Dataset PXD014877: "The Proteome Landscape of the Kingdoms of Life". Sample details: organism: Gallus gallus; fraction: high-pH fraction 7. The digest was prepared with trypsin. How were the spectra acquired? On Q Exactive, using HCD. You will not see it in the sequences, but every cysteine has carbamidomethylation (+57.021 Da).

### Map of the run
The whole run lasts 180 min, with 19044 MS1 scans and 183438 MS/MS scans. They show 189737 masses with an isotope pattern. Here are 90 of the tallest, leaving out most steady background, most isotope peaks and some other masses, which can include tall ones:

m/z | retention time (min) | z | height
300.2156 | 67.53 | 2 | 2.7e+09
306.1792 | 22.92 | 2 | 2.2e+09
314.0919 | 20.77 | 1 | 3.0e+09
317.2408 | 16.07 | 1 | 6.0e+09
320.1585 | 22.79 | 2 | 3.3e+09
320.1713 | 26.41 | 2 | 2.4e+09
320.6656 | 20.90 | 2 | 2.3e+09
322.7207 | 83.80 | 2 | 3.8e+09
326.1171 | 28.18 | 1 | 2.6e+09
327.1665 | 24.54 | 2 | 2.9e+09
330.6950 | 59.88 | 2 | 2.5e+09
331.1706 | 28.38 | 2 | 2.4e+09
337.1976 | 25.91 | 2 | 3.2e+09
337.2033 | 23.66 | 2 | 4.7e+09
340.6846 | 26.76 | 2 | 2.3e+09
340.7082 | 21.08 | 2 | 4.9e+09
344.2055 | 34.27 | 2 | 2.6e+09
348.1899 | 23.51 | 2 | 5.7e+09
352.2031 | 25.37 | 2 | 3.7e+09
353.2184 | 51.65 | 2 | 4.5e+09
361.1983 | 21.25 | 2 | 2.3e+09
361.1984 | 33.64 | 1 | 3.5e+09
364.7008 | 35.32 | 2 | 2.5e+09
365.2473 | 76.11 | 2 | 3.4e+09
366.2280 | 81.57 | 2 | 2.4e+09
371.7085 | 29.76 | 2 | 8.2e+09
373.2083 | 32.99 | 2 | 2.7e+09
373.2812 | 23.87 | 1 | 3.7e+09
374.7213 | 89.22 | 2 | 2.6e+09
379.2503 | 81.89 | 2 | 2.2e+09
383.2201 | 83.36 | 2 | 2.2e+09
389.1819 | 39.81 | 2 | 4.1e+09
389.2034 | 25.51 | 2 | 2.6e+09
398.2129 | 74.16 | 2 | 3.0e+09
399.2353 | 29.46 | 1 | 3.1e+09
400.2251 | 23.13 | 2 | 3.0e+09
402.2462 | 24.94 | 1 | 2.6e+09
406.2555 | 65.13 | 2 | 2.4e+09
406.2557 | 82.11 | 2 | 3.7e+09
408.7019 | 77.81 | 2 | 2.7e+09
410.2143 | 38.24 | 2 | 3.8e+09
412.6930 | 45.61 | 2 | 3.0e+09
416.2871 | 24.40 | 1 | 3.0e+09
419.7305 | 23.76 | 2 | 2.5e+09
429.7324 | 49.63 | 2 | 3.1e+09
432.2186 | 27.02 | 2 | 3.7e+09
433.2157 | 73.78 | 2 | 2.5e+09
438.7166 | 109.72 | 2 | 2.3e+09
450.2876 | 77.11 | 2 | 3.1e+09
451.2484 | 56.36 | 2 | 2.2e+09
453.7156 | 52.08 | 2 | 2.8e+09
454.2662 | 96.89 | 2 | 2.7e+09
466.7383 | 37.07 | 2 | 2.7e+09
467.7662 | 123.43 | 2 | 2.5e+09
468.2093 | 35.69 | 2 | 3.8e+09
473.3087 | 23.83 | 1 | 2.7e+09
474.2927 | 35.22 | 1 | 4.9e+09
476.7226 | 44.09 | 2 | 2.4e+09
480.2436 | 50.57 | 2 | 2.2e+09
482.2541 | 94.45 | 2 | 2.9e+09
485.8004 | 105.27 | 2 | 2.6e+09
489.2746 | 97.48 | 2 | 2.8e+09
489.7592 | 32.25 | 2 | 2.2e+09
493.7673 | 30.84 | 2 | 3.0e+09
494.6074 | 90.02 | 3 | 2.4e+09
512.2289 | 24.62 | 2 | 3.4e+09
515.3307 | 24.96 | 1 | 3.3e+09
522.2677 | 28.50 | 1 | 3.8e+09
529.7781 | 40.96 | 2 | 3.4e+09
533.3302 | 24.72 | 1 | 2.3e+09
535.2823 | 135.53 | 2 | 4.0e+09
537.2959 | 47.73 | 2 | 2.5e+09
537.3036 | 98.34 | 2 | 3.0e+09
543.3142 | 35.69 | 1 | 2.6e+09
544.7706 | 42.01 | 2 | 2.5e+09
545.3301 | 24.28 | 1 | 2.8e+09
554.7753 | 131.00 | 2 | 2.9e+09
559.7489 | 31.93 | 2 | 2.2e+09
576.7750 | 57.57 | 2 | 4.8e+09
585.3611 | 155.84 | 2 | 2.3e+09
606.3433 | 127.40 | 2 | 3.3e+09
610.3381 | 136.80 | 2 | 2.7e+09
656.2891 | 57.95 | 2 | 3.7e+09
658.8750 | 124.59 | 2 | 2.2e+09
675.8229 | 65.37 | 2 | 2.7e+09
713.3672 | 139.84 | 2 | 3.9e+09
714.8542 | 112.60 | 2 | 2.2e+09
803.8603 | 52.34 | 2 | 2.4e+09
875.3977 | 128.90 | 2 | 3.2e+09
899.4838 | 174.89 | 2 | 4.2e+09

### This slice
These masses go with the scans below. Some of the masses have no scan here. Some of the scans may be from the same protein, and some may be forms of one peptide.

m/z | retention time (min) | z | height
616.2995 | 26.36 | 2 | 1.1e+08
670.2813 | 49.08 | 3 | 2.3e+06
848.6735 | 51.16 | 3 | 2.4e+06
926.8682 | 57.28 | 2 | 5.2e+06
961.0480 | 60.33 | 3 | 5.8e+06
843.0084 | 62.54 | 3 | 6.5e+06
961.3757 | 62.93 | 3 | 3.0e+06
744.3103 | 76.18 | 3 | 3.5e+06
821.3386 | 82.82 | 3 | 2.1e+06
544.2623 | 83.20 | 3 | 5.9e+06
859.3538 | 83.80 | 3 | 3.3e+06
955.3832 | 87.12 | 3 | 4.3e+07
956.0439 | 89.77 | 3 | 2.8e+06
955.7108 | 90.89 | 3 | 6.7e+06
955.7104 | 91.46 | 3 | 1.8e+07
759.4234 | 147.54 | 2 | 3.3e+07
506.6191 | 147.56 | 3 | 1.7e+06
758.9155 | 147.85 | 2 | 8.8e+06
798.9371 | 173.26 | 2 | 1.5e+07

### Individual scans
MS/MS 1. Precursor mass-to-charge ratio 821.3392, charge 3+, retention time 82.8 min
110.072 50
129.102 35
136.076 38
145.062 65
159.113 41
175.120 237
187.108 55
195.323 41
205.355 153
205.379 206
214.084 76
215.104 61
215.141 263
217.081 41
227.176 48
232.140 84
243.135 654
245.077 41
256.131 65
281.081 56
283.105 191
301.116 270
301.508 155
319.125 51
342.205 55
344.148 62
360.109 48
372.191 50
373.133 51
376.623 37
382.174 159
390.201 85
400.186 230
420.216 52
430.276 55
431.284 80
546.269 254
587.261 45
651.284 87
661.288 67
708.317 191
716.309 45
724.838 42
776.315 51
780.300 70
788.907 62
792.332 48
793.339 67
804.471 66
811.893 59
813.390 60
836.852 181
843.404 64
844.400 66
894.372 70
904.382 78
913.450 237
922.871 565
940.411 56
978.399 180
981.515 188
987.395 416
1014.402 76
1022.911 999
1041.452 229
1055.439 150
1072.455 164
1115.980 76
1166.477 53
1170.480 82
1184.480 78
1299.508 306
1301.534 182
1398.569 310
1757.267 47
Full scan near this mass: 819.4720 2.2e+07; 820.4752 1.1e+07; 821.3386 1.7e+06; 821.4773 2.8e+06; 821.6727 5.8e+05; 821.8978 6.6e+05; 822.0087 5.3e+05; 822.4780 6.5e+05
Rank 1: GSSSVAEGDIEEMEHQDDGQEGR (confidence 99%)
Fragment annotation: y1 (175.120) | y2 (232.140) | y5 (546.269) | y6 (661.288) | y7 (776.315) | y8 (904.382) | y9 (1041.452) | y10 (1170.480) | y11 (1301.534) | y13++ (780.300) | y14++ (836.852) | y15++ (894.372) | y16++ (922.871) | y18++ (1022.911) | y19++ (1072.455) | y20++ (1115.980) | b2 (145.062) | b4 (319.125) | b19++ (987.395) | y18-NH3++ (1014.402) | b3-H2O (214.084) | b4-H2O (301.116) | b5-H2O (400.186) | b19-H2O++ (978.399) | int SV-CO (159.113) | int SV (187.108) | int IE-CO (215.141) | int IE (243.135) | imm. H (110.072)

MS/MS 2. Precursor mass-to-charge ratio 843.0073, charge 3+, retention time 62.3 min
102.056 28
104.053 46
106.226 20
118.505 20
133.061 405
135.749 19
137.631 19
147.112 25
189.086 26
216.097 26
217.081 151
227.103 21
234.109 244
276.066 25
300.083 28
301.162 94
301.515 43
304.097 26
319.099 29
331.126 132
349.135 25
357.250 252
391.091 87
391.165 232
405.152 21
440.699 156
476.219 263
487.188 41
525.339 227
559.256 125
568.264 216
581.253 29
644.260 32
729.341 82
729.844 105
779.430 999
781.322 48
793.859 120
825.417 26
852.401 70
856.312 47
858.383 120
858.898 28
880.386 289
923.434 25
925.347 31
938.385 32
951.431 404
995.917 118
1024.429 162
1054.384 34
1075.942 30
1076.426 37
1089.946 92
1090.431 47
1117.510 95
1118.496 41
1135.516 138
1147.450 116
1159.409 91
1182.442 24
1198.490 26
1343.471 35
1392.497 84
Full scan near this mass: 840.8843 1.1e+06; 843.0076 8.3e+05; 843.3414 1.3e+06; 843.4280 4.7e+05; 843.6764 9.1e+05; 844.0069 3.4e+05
Rank 1: RDNEEHVAPSPPQEECDGMDTN (confidence 99%)
Fragment annotation: y1 (133.061) | y2 (234.109) | y3 (349.135) | y12 (1392.497) | b5 (644.260) | b6 (781.322) | b6++ (391.165) | b7 (880.386) | b7++ (440.699) | b8 (951.431) | b8++ (476.219) | b10 (1135.516) | b10++ (568.264) | b13++ (729.341) | b14++ (793.859) | b15++ (858.383) | b16++ (938.385) | b17++ (995.917) | b18++ (1024.429) | b19++ (1089.946) | b20++ (1147.450) | y2-H2O (216.097) | y2-NH3 (217.081) | y3-H2O (331.126) | b10-H2O (1117.510) | b10-NH3 (1118.496) | b10-H2O++ (559.256) | a7 (852.401) | a8 (923.434) | int CD (276.066) | int DGM (304.097) | int PPQEE (581.253) | imm. E (102.056) | imm. M (104.053) | b13++ iso1 (729.844)

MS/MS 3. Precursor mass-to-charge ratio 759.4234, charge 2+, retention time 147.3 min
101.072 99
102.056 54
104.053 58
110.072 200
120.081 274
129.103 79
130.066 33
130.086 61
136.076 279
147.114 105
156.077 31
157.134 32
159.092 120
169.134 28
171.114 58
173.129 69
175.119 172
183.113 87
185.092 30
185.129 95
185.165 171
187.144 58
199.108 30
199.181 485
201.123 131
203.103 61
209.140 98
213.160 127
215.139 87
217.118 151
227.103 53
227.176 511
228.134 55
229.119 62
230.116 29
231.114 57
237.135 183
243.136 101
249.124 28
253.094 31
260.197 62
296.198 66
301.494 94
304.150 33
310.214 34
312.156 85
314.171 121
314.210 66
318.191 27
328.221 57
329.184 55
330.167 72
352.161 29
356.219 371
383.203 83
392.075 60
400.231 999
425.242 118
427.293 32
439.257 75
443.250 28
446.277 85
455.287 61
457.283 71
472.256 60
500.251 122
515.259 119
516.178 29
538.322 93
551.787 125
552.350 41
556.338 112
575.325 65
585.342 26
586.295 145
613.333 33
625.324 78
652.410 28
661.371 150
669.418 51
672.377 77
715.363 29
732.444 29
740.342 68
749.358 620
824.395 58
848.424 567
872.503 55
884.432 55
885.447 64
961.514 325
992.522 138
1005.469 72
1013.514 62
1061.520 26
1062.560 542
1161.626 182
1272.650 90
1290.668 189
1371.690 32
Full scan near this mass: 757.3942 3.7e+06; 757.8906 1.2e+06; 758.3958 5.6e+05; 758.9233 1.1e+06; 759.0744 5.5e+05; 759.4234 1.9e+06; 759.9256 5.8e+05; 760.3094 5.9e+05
Rank 1: LLEVTLVYADPQR as its M+1 isotope (confidence 99%)
Fragment annotation: y1 (175.119) | y3 (400.231) | y4 (515.259) | y5 (586.295) | y6 (749.358) | y7 (848.424) | y8 (961.514) | y9 (1062.560) | y10 (1161.626) | y11 (1290.668) | b2 (227.176) | b3 (356.219) | b4 (455.287) | b5 (556.338) | b6 (669.418) | y3-NH3 (383.203) | y8-H2O++ (472.256) | y11-H2O (1272.650) | b5-H2O (538.322) | a2 (199.181) | a3 (328.221) | a4 (427.293) | int VT-CO (173.129) | int VT-H2O (183.113) | int LV-CO (185.165) | int TL-CO (187.144) | int VT (201.123) | int LV (213.160) | int TL (215.139) | int EV (229.119) | int LE (243.136) | int VTL-H2O (296.198) | int EVT-H2O (312.156) | int VTL (314.210) | int EVT (330.167) | int LEVT (443.250) | imm. Q (101.072) | imm. E (102.056) | imm. Y (136.076)

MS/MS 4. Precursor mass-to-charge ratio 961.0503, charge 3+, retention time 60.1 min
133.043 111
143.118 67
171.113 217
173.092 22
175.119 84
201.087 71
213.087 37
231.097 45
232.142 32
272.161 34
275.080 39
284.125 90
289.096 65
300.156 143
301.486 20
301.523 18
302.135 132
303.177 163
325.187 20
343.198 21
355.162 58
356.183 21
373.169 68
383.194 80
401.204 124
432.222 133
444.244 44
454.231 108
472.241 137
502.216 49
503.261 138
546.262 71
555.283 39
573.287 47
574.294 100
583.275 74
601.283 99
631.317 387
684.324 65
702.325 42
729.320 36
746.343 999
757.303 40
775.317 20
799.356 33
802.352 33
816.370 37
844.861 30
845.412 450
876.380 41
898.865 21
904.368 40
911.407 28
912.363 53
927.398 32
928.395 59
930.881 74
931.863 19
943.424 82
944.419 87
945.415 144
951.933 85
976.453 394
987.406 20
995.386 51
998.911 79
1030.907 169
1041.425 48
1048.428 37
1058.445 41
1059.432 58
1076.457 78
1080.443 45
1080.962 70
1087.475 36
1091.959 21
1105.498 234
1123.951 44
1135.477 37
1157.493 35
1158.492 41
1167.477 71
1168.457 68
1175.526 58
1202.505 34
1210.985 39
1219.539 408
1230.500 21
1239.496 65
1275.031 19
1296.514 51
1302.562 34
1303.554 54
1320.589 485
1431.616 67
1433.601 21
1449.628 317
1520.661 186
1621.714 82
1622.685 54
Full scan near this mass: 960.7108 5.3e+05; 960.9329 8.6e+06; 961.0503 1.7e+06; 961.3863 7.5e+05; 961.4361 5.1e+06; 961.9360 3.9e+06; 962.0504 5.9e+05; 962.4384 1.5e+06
Rank 1: GACNGSSSVAEGDIEEM(+15.99)EHQDDGQEGR as its M+1 isotope (confidence 90%)
Fragment annotation: y1 (175.119) | y2 (232.142) | y5 (546.262) | y8 (904.368) | y9 (1041.425) | y16++ (930.881) | y17++ (995.386) | y18++ (1030.907) | y19++ (1080.443) | y20++ (1123.951) | y21++ (1167.477) | y22++ (1210.985) | y23++ (1239.496) | y24++ (1296.514) | b3 (289.096) | y16-CH4SO++ (898.865) | y18-CH4SO++ (998.911) | y20-CH4SO++ (1091.959) | y21-CH4SO++ (1135.477) | y23-H2O++ (1230.500) | b12-H2O (1059.432) | imm. C(cam) (133.043)

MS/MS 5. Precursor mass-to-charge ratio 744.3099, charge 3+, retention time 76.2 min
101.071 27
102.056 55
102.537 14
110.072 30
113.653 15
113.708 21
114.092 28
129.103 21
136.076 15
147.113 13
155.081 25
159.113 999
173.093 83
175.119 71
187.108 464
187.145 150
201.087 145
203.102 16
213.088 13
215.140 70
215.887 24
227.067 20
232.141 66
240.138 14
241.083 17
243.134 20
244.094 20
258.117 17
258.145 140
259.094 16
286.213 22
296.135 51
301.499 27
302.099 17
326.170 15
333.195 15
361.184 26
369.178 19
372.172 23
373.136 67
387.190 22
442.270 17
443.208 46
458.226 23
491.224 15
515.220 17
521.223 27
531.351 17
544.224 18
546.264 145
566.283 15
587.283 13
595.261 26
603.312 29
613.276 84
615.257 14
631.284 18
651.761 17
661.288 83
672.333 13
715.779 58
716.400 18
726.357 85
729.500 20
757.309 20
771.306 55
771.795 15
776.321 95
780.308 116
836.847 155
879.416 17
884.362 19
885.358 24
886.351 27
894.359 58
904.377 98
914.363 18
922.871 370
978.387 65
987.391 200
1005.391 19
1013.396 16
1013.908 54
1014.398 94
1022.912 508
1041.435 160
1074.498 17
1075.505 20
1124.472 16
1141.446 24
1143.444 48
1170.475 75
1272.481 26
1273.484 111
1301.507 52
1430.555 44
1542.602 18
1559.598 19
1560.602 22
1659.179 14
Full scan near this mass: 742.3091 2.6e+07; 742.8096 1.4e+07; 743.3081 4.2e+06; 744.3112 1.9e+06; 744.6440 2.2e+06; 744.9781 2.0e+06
Compared with scan 1, the neutral mass is about 231.09 Da lighter. Shared peaks include that scan's y9, y10, y11, y13++, y14++, y15++, y16++ and y18++.
Rank 1: SVAEGDIEEMEHQDDGQEGR (confidence 99%)
Fragment annotation: y1 (175.119) | y2 (232.141) | y3 (361.184) | y5 (546.264) | y6 (661.288) | y7 (776.321) | y8 (904.377) | y9 (1041.435) | y9++ (521.223) | y10 (1170.475) | y11 (1301.507) | y12 (1430.555) | y12++ (715.779) | y13 (1559.598) | y13++ (780.308) | y14++ (836.847) | y15++ (894.359) | y16++ (922.871) | y17++ (987.391) | y18++ (1022.912) | b2 (187.108) | b3 (258.145) | b4 (387.190) | y13-NH3 (1542.602) | y13-H2O++ (771.306) | y13-NH3++ (771.795) | y15-H2O++ (885.358) | y16-NH3++ (914.363) | y17-H2O++ (978.387) | y18-H2O++ (1013.908) | y18-NH3++ (1014.398) | b3-H2O (240.138) | b4-H2O (369.178) | a2 (159.113) | int AE-CO (173.093) | int AE (201.087) | int IE-CO (215.140) | int EE-H2O (241.083) | int IE (243.134) | int QD (244.094) | int EE (259.094) | int EGD (302.099) | int AEGD (373.136) | imm. Q (101.071) | imm. E (102.056) | imm. H (110.072) | y13 iso1 (1560.602)

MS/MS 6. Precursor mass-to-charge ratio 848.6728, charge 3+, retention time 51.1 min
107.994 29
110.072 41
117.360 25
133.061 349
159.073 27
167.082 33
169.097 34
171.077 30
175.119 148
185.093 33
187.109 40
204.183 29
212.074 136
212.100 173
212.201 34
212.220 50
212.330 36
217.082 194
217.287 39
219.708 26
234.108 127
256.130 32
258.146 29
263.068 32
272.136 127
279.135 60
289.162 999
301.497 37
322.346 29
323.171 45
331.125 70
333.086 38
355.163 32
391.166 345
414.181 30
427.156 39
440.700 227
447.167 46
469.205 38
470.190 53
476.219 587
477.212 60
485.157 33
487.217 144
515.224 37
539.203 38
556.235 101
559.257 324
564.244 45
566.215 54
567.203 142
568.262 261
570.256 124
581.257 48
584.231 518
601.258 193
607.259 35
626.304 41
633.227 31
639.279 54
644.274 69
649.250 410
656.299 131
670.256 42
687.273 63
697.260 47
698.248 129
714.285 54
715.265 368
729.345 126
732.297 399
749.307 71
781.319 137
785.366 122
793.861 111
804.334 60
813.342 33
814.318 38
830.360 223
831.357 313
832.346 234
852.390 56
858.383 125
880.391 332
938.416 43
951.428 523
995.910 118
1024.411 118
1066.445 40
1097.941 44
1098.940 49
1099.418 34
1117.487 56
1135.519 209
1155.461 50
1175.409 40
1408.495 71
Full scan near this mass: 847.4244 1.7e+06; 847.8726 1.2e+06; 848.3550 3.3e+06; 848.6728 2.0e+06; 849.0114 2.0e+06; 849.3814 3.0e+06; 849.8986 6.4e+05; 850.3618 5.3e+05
Rank 1: RDNEEHVAPSPPQEECDGM(+15.99)DTN as its M+1 isotope (confidence 99%)
Fragment annotation: y1 (133.061) | y2 (234.108) | y12 (1408.495) | b2 (272.136) | b4 (515.224) | b5 (644.274) | b6 (781.319) | b6++ (391.166) | b7 (880.391) | b7++ (440.700) | b8 (951.428) | b8++ (476.219) | b10 (1135.519) | b10++ (568.262) | b13++ (729.345) | b14++ (793.861) | b15++ (858.383) | b16++ (938.416) | b17++ (995.910) | b18++ (1024.411) | b19++ (1097.941) | b20++ (1155.461) | y2-NH3 (217.082) | y3-H2O (331.125) | b10-H2O (1117.487) | b10-H2O++ (559.257) | b12-H2O++ (656.299) | b14-NH3++ (785.366) | int PS-H2O (167.082) | int AP (169.097) | int PS (185.093) | int APS (256.130) | int M(+15.99)D (263.068) | int PPQ (323.171) | int CDG (333.086) | int PQE (355.163) | int PPQEE (581.257) | imm. H (110.072)

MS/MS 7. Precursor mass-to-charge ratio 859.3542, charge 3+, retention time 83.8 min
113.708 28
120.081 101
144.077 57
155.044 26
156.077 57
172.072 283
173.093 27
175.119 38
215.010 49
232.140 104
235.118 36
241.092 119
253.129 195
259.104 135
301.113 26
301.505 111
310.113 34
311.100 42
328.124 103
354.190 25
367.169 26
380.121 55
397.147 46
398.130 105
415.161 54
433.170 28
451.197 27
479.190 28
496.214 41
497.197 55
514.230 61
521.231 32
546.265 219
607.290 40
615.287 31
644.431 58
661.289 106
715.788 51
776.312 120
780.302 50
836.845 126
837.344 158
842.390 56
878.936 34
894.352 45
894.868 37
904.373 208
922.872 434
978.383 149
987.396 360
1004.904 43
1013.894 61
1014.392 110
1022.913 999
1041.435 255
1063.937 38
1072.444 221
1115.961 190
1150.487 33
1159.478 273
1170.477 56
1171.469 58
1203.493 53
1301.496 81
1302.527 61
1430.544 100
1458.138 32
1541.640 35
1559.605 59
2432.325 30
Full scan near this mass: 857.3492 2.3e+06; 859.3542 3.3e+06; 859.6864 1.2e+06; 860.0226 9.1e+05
Against scan 1, the neutral mass is about 114.05 Da heavier. The peaks in common include scan 1's y9, y10, y13++, y15++, y16++, y18++, y19++ and y20++. Moved by the same mass: scan 1's b2 to 259.104 (b3 here), b4 to 433.170 (b5 here).
Rank 1: NGSSSVAEGDIEEMEHQDDGQEGR (confidence 99%)
Fragment annotation: y1 (175.119) | y2 (232.140) | y5 (546.265) | y6 (661.289) | y7 (776.312) | y9 (1041.435) | y10 (1170.477) | y12 (1430.544) | y12++ (715.788) | y13 (1559.605) | y13++ (780.302) | y15++ (894.352) | y16++ (922.872) | y17++ (987.396) | y18++ (1022.913) | y19++ (1072.444) | y20++ (1115.961) | y21++ (1159.478) | b2 (172.072) | b3 (259.104) | b5 (433.170) | b10 (904.373) | b16++ (836.845) | y17-H2O++ (978.383) | y18-H2O++ (1013.894) | y18-NH3++ (1014.392) | y19-NH3++ (1063.937) | y21-H2O++ (1150.487) | b2-NH3 (155.044) | b3-H2O (241.092) | b4-H2O (328.124) | b5-H2O (415.161) | b6-H2O (514.230) | a2 (144.077) | int DGQ (301.113) | b16++ iso1 (837.344)

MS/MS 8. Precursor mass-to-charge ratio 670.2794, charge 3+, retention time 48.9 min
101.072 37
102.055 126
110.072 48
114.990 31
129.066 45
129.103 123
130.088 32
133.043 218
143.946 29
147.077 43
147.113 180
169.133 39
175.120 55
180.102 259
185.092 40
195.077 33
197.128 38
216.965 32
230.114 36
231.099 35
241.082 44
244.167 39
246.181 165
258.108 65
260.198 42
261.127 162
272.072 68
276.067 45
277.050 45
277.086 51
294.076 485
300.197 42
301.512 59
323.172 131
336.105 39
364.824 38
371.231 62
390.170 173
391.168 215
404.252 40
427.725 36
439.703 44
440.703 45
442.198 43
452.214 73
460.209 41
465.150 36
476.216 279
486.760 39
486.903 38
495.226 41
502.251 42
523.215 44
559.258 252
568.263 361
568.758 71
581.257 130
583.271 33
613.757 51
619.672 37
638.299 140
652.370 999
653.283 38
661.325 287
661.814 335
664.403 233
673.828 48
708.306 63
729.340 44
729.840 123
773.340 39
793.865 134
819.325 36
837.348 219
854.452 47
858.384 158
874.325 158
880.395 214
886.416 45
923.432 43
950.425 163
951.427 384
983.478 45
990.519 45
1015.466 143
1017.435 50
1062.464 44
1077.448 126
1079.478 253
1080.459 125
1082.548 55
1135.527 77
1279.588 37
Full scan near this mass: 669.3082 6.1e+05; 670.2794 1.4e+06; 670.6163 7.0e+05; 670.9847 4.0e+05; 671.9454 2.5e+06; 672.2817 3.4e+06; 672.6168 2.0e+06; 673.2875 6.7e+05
Against scan 2, this peptide measures about 518.18 Da lighter. The peaks in common include that scan's b7++, b8, b8++, b10, b10++, b13++, b14++ and b15++. Shifted by that mass: scan 2's y12 to 874.325 (y7 here).
Rank 1: RDNEEHVAPSPPQEECD (confidence 85%)
Fragment annotation: y2 (294.076) | y7 (874.325) | b6++ (391.168) | b7 (880.395) | b7++ (440.703) | b8 (951.427) | b8++ (476.216) | b10 (1135.527) | b10++ (568.263) | b13++ (729.340) | b14++ (793.865) | b15++ (858.384) | y2-H2O (276.067) | b10-H2O++ (559.258) | a8 (923.432) | int PPQ (323.172) | int PPQE (452.214) | int PPQEE (581.257) | imm. Q (101.072) | imm. E (102.055) | imm. H (110.072) | imm. C(cam) (133.043)

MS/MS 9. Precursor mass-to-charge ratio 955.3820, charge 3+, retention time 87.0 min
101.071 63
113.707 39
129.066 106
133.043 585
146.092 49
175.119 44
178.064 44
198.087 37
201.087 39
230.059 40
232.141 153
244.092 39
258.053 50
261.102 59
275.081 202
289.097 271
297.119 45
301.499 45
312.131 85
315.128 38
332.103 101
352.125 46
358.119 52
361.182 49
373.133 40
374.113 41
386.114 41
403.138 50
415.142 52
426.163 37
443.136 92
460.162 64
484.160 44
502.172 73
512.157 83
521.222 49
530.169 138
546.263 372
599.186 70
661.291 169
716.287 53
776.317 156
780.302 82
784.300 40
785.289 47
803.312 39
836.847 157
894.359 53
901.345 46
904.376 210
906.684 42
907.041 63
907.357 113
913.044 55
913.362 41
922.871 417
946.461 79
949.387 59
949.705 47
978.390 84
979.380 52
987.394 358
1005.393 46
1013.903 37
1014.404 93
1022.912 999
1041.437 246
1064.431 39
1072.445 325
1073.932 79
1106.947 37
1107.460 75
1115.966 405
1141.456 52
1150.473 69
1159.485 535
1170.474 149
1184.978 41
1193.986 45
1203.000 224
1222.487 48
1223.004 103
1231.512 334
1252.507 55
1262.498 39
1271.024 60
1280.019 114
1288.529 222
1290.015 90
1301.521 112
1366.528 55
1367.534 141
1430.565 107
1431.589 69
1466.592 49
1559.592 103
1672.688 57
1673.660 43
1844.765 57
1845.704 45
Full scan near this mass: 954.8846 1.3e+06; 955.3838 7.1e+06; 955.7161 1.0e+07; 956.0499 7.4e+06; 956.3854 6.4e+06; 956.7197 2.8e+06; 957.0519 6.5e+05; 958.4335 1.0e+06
Compared with scan 7, this peptide measures about 288.08 Da heavier. Shared peaks include that scan's y13++, y15++, y16++, y17++, y18++, y19++, y20++ and y21++. Shifted by that mass: scan 7's b2 to 460.162 (b5 here).
Rank 1: GACNGSSSVAEGDIEEMEHQDDGQEGR (confidence 99%)
Fragment annotation: y1 (175.119) | y2 (232.141) | y3 (361.182) | y5 (546.263) | y6 (661.291) | y7 (776.317) | y8 (904.376) | y9 (1041.437) | y9++ (521.222) | y10 (1170.474) | y11 (1301.521) | y12 (1430.565) | y13 (1559.592) | y13++ (780.302) | y14 (1672.688) | y14++ (836.847) | y15++ (894.359) | y16++ (922.871) | y17++ (987.394) | y18++ (1022.912) | y19++ (1072.445) | y20++ (1115.966) | y21++ (1159.485) | y22++ (1203.000) | y23++ (1231.512) | y24++ (1288.529) | b2 (129.066) | b3 (289.097) | b4 (403.138) | b5 (460.162) | y17-H2O++ (978.390) | y18-H2O++ (1013.903) | y18-NH3++ (1014.404) | y20-H2O++ (1106.947) | y20-NH3++ (1107.460) | y21-H2O++ (1150.473) | y22-H2O++ (1193.986) | y23-NH3++ (1223.004) | y24-NH3++ (1280.019) | b4-NH3 (386.114) | b5-NH3 (443.136) | b6-NH3 (530.169) | a2 (101.071) | a3 (261.102) | precursor-H2O+++ (949.387) | precursor-NH3+++ (949.705) | int AE (201.087) | int QD (244.092) | int CN (275.081) | int GQE-H2O (297.119) | int GQE (315.128) | int CNG (332.103) | int AEGD (373.133) | imm. C(cam) (133.043)

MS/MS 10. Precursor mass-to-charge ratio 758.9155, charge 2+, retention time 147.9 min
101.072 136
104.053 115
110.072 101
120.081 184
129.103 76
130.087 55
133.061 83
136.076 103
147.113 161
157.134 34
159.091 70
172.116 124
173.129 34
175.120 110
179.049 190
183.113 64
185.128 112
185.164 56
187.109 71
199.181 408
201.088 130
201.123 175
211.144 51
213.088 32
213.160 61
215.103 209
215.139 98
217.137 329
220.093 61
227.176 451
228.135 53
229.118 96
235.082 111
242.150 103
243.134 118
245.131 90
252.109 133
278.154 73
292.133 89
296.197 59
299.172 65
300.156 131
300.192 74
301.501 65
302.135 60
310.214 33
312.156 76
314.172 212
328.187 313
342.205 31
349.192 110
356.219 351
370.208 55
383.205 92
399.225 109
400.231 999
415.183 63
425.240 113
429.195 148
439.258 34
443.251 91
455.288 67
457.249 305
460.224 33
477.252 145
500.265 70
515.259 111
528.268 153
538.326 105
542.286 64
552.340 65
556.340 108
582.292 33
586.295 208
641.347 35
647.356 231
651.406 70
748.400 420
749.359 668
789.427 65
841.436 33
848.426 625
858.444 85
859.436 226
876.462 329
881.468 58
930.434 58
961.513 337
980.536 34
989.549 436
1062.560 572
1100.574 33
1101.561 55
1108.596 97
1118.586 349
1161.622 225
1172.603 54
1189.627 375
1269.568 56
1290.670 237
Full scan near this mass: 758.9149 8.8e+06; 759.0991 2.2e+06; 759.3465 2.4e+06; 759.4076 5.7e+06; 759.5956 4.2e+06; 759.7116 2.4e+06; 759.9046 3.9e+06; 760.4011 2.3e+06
Rank 1: LLEVTLVYADPQR (confidence 90%)
Fragment annotation: y1 (175.120) | y3 (400.231) | y4 (515.259) | y5 (586.295) | y6 (749.359) | y7 (848.426) | y8 (961.513) | y9 (1062.560) | y10 (1161.622) | y11 (1290.670) | b2 (227.176) | b3 (356.219) | b4 (455.288) | b5 (556.340) | y3-NH3 (383.205) | b5-H2O (538.326) | b6-H2O (651.406) | a2 (199.181) | int LEV (342.205) | int LEVT (443.251) | imm. Q (101.072) | imm. Y (136.076)

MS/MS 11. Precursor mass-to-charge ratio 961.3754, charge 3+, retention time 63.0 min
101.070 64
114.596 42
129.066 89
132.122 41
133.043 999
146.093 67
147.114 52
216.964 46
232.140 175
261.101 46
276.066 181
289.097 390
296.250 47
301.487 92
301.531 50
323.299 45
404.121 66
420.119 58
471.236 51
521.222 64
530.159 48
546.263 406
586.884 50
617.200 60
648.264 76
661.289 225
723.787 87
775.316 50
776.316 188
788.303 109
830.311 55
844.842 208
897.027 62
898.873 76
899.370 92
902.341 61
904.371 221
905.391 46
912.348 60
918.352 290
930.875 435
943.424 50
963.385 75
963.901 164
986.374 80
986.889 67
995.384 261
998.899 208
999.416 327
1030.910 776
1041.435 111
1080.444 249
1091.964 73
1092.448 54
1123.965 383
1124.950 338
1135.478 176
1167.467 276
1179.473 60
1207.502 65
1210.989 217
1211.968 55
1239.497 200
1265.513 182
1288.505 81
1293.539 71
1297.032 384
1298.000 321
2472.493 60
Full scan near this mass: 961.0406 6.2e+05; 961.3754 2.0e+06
Rank 1: GACN(+0.98)GSSSVAEGDIEEM(+15.99)EHQDDGQEGR as its M+1 isotope (confidence 90%)
Fragment annotation: y2 (232.140) | y5 (546.263) | y6 (661.289) | y7 (776.316) | y8 (904.371) | y9 (1041.435) | y9++ (521.222) | y12++ (723.787) | y13++ (788.303) | y14++ (844.842) | y16++ (930.875) | y17++ (995.384) | y18++ (1030.910) | y19++ (1080.444) | y20++ (1123.965) | y21++ (1167.467) | y22++ (1210.989) | y23++ (1239.497) | y24++ (1297.032) | y25+++ (918.352) | b2 (129.066) | b3 (289.097) | b4 (404.121) | y4-H2O (471.236) | y16-CH4SO++ (898.873) | y17-CH4SO++ (963.385) | y17-H2O++ (986.374) | y17-NH3++ (986.889) | y20-CH4SO++ (1091.964) | y21-CH4SO++ (1135.478) | y23-CH4SO++ (1207.502) | b6-H2O (530.159) | b7-H2O (617.200) | b14-H2O (1288.505) | a2 (101.070) | a3 (261.101) | int CN(+0.98) (276.066) | int CN(+0.98)GS (420.119) | imm. C(cam) (133.043) | y16-CH4SO++ iso1 (899.370)

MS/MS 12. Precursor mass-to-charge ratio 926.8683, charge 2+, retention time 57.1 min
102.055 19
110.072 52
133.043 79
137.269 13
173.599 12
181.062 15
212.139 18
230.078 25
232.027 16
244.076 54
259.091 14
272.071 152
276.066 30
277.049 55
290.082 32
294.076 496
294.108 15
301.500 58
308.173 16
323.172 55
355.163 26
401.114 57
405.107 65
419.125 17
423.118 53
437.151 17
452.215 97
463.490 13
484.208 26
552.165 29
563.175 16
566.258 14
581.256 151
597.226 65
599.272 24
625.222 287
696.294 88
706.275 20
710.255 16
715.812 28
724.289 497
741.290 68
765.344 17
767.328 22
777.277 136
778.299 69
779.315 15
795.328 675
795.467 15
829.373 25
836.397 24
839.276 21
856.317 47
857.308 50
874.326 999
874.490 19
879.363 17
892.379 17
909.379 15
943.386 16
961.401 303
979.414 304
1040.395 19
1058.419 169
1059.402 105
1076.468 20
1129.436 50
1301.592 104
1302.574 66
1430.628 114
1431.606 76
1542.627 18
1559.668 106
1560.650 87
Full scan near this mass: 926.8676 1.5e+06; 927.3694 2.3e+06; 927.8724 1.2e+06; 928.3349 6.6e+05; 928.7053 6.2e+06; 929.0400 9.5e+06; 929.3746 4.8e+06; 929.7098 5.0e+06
Against scan 8, this peptide measures about 156.09 Da lighter. Recurring here: that scan's y2 and y7. Moved by the same mass, divided by the ion's charge: that scan's b7 to 724.289 (b6 here), b8 to 795.328 (b7 here), b10 to 979.414 (b9 here), b14++ to 715.812 (b13++ here).
Rank 1: DNEEHVAPSPPQEECD (confidence 99%)
Fragment annotation: y2 (294.076) | y3 (423.118) | y4 (552.165) | y6 (777.277) | y7 (874.326) | y9 (1058.419) | y10 (1129.436) | b2 (230.078) | b5 (625.222) | b6 (724.289) | b7 (795.328) | b8 (892.379) | b9 (979.414) | b10 (1076.468) | b12 (1301.592) | b13 (1430.628) | b13++ (715.812) | b14 (1559.668) | y2-H2O (276.066) | y3-H2O (405.107) | y7-H2O (856.317) | y7-NH3 (857.308) | y9-H2O (1040.395) | b6-H2O (706.275) | b7-NH3 (778.299) | b9-H2O (961.401) | b14-NH3 (1542.627) | a5 (597.226) | a6 (696.294) | a7 (767.328) | int EE (259.091) | int EC-H2O (272.071) | int EC (290.082) | int HVA (308.173) | int PPQ (323.172) | int PQE (355.163) | int EEC-H2O (401.114) | int EEC (419.125) | int PPQE (452.215) | int PQEE (484.208) | int PPQEE (581.256) | int PPQEEC (741.290) | imm. E (102.055) | imm. H (110.072) | imm. C(cam) (133.043)

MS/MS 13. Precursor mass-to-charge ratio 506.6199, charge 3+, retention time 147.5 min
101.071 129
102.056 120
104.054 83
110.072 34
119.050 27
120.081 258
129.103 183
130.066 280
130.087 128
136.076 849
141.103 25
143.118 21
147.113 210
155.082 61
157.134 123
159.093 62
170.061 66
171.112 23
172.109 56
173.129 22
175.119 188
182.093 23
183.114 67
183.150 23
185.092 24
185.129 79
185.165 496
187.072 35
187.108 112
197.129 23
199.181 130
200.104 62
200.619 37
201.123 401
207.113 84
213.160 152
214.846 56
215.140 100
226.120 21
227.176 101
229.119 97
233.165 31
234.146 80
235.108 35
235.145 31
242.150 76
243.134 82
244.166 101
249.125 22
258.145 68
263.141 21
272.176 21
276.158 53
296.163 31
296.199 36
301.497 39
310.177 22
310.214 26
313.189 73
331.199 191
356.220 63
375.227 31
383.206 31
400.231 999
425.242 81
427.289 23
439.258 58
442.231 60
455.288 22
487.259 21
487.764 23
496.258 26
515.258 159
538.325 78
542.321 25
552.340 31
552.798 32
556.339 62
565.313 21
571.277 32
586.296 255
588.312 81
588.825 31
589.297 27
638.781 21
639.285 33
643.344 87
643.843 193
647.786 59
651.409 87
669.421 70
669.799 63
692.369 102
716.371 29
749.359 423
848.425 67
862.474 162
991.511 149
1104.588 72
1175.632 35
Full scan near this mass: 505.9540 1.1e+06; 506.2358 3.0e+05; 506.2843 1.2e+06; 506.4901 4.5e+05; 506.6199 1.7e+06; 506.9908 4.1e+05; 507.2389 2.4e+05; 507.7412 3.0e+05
Rank 1: LLEVTLVYADPQR as its M+1 isotope (confidence 99%)
Fragment annotation: y1 (175.119) | y3 (400.231) | y3++ (200.619) | y4 (515.258) | y5 (586.296) | y6 (749.359) | y7 (848.425) | b2 (227.176) | b3 (356.220) | b4 (455.288) | b5 (556.339) | b6 (669.421) | y3-NH3 (383.206) | y4-H2O++ (249.125) | b5-H2O (538.325) | b6-H2O (651.409) | a2 (199.181) | a4 (427.289) | imm. Q (101.071) | imm. E (102.056) | imm. Y (136.076)

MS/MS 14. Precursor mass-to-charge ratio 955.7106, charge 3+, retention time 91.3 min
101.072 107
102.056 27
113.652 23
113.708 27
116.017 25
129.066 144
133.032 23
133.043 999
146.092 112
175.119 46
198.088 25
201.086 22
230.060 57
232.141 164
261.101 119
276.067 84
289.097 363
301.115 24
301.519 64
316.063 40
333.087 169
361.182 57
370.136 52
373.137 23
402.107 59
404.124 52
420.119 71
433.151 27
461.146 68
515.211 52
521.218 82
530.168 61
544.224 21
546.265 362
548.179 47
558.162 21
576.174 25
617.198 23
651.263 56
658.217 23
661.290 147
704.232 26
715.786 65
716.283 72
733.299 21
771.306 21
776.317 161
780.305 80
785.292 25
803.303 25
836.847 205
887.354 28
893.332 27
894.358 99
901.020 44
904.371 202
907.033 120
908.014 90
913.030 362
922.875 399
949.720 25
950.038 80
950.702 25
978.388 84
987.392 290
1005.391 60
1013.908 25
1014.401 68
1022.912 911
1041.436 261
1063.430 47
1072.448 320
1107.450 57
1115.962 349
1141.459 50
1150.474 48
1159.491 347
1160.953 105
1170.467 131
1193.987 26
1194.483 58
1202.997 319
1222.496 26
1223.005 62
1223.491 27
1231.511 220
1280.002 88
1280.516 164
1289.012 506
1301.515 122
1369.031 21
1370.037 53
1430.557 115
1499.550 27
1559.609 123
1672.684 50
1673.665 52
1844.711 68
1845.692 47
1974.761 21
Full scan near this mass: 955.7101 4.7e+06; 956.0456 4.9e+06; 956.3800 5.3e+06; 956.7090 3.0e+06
Against scan 9, this peptide measures about 0.99 Da heavier. The peaks in common include that scan's y16++, y17++, y18++, y19++, y20++, y21++, y22++ and y23++. Shifted by that mass, divided by the ion's charge: scan 9's b4 to 404.124, b5 to 461.146, y24++ to 1289.012.
Rank 1: GACN(+0.98)GSSSVAEGDIEEMEHQDDGQEGR (confidence 99%)
Fragment annotation: y1 (175.119) | y2 (232.141) | y3 (361.182) | y5 (546.265) | y6 (661.290) | y7 (776.317) | y8 (904.371) | y9 (1041.436) | y9++ (521.218) | y10 (1170.467) | y11 (1301.515) | y11++ (651.263) | y12 (1430.557) | y12++ (715.786) | y13 (1559.609) | y13++ (780.305) | y14 (1672.684) | y14++ (836.847) | y15++ (894.358) | y16 (1844.711) | y16++ (922.875) | y17++ (987.392) | y18++ (1022.912) | y19++ (1072.448) | y20++ (1115.962) | y21++ (1159.491) | y22++ (1202.997) | y23++ (1231.511) | y24++ (1289.012) | y25++ (1369.031) | y25+++ (913.030) | b2 (129.066) | b3 (289.097) | b4 (404.124) | b5 (461.146) | b6 (548.179) | y8-NH3 (887.354) | y13-H2O++ (771.306) | y17-H2O++ (978.388) | y18-H2O++ (1013.908) | y18-NH3++ (1014.401) | y19-H2O++ (1063.430) | y20-NH3++ (1107.450) | y21-H2O++ (1150.474) | y22-H2O++ (1193.987) | y22-NH3++ (1194.483) | y23-H2O++ (1222.496) | y23-NH3++ (1223.005) | y24-H2O++ (1280.002) | y24-NH3++ (1280.516) | b6-H2O (530.168) | b7-H2O (617.198) | b8-H2O (704.232) | b9-H2O (803.303) | a2 (101.072) | a3 (261.101) | a5 (433.151) | precursor-H2O+++ (949.720) | precursor-NH3+++ (950.038) | int AE (201.086) | int CN(+0.98) (276.067) | int DGQ (301.115) | int CN(+0.98)G (333.087) | int AEGD (373.137) | int CN(+0.98)GS (420.119) | imm. E (102.056) | imm. C(cam) (133.043) | y12++ iso1 (716.283)

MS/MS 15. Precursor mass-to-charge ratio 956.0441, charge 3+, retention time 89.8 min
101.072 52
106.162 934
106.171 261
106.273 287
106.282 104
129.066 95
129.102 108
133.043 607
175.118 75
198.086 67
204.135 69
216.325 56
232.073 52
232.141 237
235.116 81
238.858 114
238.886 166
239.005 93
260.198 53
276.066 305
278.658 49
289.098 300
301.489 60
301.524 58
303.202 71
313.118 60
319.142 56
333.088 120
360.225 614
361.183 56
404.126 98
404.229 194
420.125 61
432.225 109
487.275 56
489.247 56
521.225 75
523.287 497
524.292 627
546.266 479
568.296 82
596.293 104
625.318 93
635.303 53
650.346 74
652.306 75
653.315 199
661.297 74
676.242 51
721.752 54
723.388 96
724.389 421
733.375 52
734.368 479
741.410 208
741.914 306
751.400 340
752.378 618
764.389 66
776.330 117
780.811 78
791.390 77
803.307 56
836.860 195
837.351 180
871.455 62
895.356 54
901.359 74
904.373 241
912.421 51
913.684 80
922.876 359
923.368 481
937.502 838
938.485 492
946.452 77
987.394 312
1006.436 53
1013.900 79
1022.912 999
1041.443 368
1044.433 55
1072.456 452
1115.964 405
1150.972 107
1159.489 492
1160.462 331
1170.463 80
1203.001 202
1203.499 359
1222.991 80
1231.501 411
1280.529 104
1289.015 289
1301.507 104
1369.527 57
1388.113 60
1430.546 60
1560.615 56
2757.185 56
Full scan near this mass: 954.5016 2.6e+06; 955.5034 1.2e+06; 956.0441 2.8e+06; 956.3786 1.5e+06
Rank 1: GACN(+0.98)GSSSVAEGDIEEMEHQDDGQEGR as its M+1 isotope (confidence 90%)
Fragment annotation: y1 (175.118) | y2 (232.141) | y3 (361.183) | y4 (489.247) | y5 (546.266) | y6 (661.297) | y7 (776.330) | y8 (904.373) | y9 (1041.443) | y9++ (521.225) | y10 (1170.463) | y11 (1301.507) | y12 (1430.546) | y14++ (836.860) | y16++ (922.876) | y17++ (987.394) | y18++ (1022.912) | y19++ (1072.456) | y20++ (1115.964) | y21++ (1159.489) | y22++ (1203.001) | y23++ (1231.501) | y24++ (1289.015) | b2 (129.066) | b3 (289.098) | b4 (404.126) | y18-H2O++ (1013.900) | y21-NH3++ (1150.972) | y23-NH3++ (1222.991) | y24-NH3++ (1280.529) | b9-H2O (803.307) | a2 (101.072) | int CN(+0.98)G (333.088) | imm. C(cam) (133.043) | y22++ iso1 (1203.499)

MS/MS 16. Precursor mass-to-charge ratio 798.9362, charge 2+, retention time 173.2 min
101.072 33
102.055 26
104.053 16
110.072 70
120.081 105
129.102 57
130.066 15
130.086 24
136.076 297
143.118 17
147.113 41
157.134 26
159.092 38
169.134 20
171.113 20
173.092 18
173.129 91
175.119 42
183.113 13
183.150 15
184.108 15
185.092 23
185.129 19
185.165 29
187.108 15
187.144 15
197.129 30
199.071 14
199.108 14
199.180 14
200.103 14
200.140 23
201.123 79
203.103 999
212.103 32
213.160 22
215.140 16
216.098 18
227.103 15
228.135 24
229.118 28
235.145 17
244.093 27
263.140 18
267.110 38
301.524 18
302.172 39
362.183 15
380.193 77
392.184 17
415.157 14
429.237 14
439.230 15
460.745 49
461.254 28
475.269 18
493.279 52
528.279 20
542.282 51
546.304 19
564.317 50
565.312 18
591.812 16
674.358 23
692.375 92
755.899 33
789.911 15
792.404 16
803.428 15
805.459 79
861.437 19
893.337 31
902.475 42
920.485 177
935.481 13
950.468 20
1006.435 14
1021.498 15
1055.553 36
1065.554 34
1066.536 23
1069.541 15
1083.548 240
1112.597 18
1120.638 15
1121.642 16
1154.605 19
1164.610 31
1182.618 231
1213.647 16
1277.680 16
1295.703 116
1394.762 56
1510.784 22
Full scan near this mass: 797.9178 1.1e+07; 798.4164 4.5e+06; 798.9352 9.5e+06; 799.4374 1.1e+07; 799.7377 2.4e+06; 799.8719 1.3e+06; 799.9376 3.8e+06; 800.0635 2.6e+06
Rank 1: EHLIAQLDYVLVPS (confidence 99%)
Fragment annotation: y2 (203.103) | y3 (302.172) | b2 (267.110) | b3 (380.193) | b4 (493.279) | b5 (564.317) | b6 (692.375) | b7 (805.459) | b8 (920.485) | b8++ (460.745) | b9 (1083.548) | b9++ (542.282) | b10 (1182.618) | b10++ (591.812) | b11 (1295.703) | b12 (1394.762) | y2-H2O (185.092) | b3-H2O (362.183) | b4-H2O (475.269) | b5-H2O (546.304) | b6-H2O (674.358) | b8-H2O (902.475) | b10-H2O (1164.610) | b11-H2O (1277.680) | a1 (102.055) | a9 (1055.553) | int IA-CO (157.134) | int VP-CO (169.134) | int IA (185.129) | int VL-CO (185.165) | int VP (197.129) | int AQ (200.103) | int LD-CO (201.123) | int VL (213.160) | int LD (229.118) | int YV-CO (235.145) | int YV (263.140) | int LDY (392.184) | imm. Q (101.072) | imm. H (110.072) | imm. Y (136.076)

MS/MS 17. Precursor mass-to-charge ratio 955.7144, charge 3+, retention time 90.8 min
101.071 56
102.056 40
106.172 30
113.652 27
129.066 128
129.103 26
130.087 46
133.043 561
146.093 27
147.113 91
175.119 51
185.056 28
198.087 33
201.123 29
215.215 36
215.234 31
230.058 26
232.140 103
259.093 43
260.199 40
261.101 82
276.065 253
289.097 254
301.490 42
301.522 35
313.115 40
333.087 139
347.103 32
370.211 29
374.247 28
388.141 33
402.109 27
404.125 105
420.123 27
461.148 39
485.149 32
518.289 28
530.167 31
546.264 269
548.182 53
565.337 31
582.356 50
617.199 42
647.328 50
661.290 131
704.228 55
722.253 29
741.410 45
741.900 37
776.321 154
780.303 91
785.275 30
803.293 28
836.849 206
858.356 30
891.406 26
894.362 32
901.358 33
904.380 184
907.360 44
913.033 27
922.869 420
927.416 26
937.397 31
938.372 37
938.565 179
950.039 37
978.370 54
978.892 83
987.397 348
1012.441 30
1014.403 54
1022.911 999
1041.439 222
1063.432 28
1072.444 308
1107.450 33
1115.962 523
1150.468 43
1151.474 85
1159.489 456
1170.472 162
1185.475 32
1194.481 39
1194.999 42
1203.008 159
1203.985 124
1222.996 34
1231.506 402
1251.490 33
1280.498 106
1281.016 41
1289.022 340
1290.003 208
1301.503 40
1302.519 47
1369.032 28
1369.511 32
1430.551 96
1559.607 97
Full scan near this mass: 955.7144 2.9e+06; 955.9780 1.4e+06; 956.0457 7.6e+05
Same precursor as scan 14. Shared peaks include that scan's y18++, y19++, y20++, y21++, y22++, y23++, y24++ and y25++.
Rank 1: GACN(+0.98)GSSSVAEGDIEEMEHQDDGQEGR (confidence 99%)
Fragment annotation: y1 (175.119) | y2 (232.140) | y5 (546.264) | y6 (661.290) | y7 (776.321) | y8 (904.380) | y9 (1041.439) | y10 (1170.472) | y11 (1301.503) | y12 (1430.551) | y13 (1559.607) | y13++ (780.303) | y14++ (836.849) | y15++ (894.362) | y16++ (922.869) | y17++ (987.397) | y18++ (1022.911) | y19++ (1072.444) | y20++ (1115.962) | y21++ (1159.489) | y22++ (1203.008) | y23++ (1231.506) | y24++ (1289.022) | y25++ (1369.032) | b2 (129.066) | b3 (289.097) | b4 (404.125) | b5 (461.148) | b6 (548.182) | b8 (722.253) | y17-NH3++ (978.892) | y18-NH3++ (1014.403) | y19-H2O++ (1063.432) | y20-NH3++ (1107.450) | y21-H2O++ (1150.468) | y22-NH3++ (1194.481) | y23-NH3++ (1222.996) | y24-NH3++ (1280.498) | b6-H2O (530.167) | b7-H2O (617.199) | b8-H2O (704.228) | b9-H2O (803.293) | a2 (101.071) | a3 (261.101) | precursor-NH3+++ (950.039) | int EE (259.093) | int CN(+0.98) (276.065) | int CN(+0.98)G (333.087) | int ACN(+0.98) (347.103) | imm. E (102.056) | imm. C(cam) (133.043)

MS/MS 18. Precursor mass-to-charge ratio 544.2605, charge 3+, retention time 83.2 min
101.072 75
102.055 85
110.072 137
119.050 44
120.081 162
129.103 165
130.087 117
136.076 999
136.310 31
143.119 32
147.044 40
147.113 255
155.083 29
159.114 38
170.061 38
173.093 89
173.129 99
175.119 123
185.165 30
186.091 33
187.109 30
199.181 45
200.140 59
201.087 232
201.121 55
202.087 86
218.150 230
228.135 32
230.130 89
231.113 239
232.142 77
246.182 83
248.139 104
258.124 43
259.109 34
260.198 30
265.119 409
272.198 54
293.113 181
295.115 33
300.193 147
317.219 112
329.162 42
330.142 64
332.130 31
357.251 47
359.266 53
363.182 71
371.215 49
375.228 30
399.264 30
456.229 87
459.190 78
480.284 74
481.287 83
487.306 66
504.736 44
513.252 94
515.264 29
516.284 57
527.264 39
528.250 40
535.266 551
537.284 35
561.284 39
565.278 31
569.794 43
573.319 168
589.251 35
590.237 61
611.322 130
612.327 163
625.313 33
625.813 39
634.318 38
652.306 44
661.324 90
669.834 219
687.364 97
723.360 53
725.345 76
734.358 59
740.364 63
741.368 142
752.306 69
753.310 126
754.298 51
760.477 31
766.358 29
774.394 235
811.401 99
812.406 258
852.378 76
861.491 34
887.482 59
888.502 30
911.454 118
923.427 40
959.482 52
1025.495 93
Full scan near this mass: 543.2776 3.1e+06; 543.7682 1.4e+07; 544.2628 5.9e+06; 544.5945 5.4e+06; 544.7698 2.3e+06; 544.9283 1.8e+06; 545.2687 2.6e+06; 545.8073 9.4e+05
Rank 1: YEAEINHSNPLGMR (confidence 99%)
Fragment annotation: y1 (175.119) | y3 (363.182) | y5 (573.319) | y6 (687.364) | y7 (774.394) | y8 (911.454) | y8++ (456.229) | y9 (1025.495) | y9++ (513.252) | y10++ (569.794) | y11++ (634.318) | y12++ (669.834) | y13++ (734.358) | b2 (293.113) | y9-NH3++ (504.736) | y10-NH3++ (561.284) | y11-H2O++ (625.313) | y12-NH3++ (661.324) | y13-H2O++ (725.345) | a2 (265.119) | imm. E (102.055) | imm. H (110.072) | imm. Y (136.076) | y11-H2O++ iso1 (625.813)

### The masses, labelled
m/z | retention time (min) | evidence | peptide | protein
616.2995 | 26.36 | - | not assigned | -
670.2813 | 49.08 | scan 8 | RDNEEHVAPSPPQEECD | Ubiquitin carboxyl-terminal hydrolase (Q5ZKD8)
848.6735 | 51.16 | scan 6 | RDNEEHVAPSPPQEECDGM(+15.99)DTN as its M+1 isotope | Ubiquitin carboxyl-terminal hydrolase (Q5ZKD8)
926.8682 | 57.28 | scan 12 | DNEEHVAPSPPQEECD | Ubiquitin carboxyl-terminal hydrolase (Q5ZKD8)
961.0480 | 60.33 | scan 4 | GACNGSSSVAEGDIEEM(+15.99)EHQDDGQEGR as its M+1 isotope | Ubiquitin carboxyl-terminal hydrolase (Q5ZKD8)
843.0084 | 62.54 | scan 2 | RDNEEHVAPSPPQEECDGMDTN | Ubiquitin carboxyl-terminal hydrolase (Q5ZKD8)
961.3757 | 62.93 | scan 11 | GACN(+0.98)GSSSVAEGDIEEM(+15.99)EHQDDGQEGR as its M+1 isotope | Ubiquitin carboxyl-terminal hydrolase (Q5ZKD8)
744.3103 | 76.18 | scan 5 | SVAEGDIEEMEHQDDGQEGR | Ubiquitin carboxyl-terminal hydrolase (Q5ZKD8)
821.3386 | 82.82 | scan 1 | GSSSVAEGDIEEMEHQDDGQEGR | Ubiquitin carboxyl-terminal hydrolase (Q5ZKD8)
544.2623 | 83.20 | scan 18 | YEAEINHSNPLGMR | Ubiquitin carboxyl-terminal hydrolase (Q5ZKD8)
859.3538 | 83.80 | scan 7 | NGSSSVAEGDIEEMEHQDDGQEGR | Ubiquitin carboxyl-terminal hydrolase (Q5ZKD8)
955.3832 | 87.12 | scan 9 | GACNGSSSVAEGDIEEMEHQDDGQEGR | Ubiquitin carboxyl-terminal hydrolase (Q5ZKD8)
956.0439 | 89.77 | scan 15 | GACN(+0.98)GSSSVAEGDIEEMEHQDDGQEGR as its M+1 isotope | Ubiquitin carboxyl-terminal hydrolase (Q5ZKD8)
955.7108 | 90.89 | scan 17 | GACN(+0.98)GSSSVAEGDIEEMEHQDDGQEGR | Ubiquitin carboxyl-terminal hydrolase (Q5ZKD8)
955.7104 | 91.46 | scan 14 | GACN(+0.98)GSSSVAEGDIEEMEHQDDGQEGR | Ubiquitin carboxyl-terminal hydrolase (Q5ZKD8)
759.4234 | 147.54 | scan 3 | LLEVTLVYADPQR as its M+1 isotope | Ubiquitin carboxyl-terminal hydrolase (Q5ZKD8)
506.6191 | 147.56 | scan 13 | LLEVTLVYADPQR as its M+1 isotope | Ubiquitin carboxyl-terminal hydrolase (Q5ZKD8)
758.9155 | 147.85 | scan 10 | LLEVTLVYADPQR | Ubiquitin carboxyl-terminal hydrolase (Q5ZKD8)
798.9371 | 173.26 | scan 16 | EHLIAQLDYVLVPS | Ubiquitin carboxyl-terminal hydrolase (Q5ZKD8)

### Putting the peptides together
- Scans 1, 2, 3, 4, 5, 6, 7, 8, 9, 10, 11, 12, 13, 14, 15, 16, 17 and 18: 10 peptides of Ubiquitin carboxyl-terminal hydrolase (RCJMB04_11i7, Q5ZKD8). These scans cover residues 109-122, 360-373, 513-525, 672-698 and 943-964 of its 964 residues.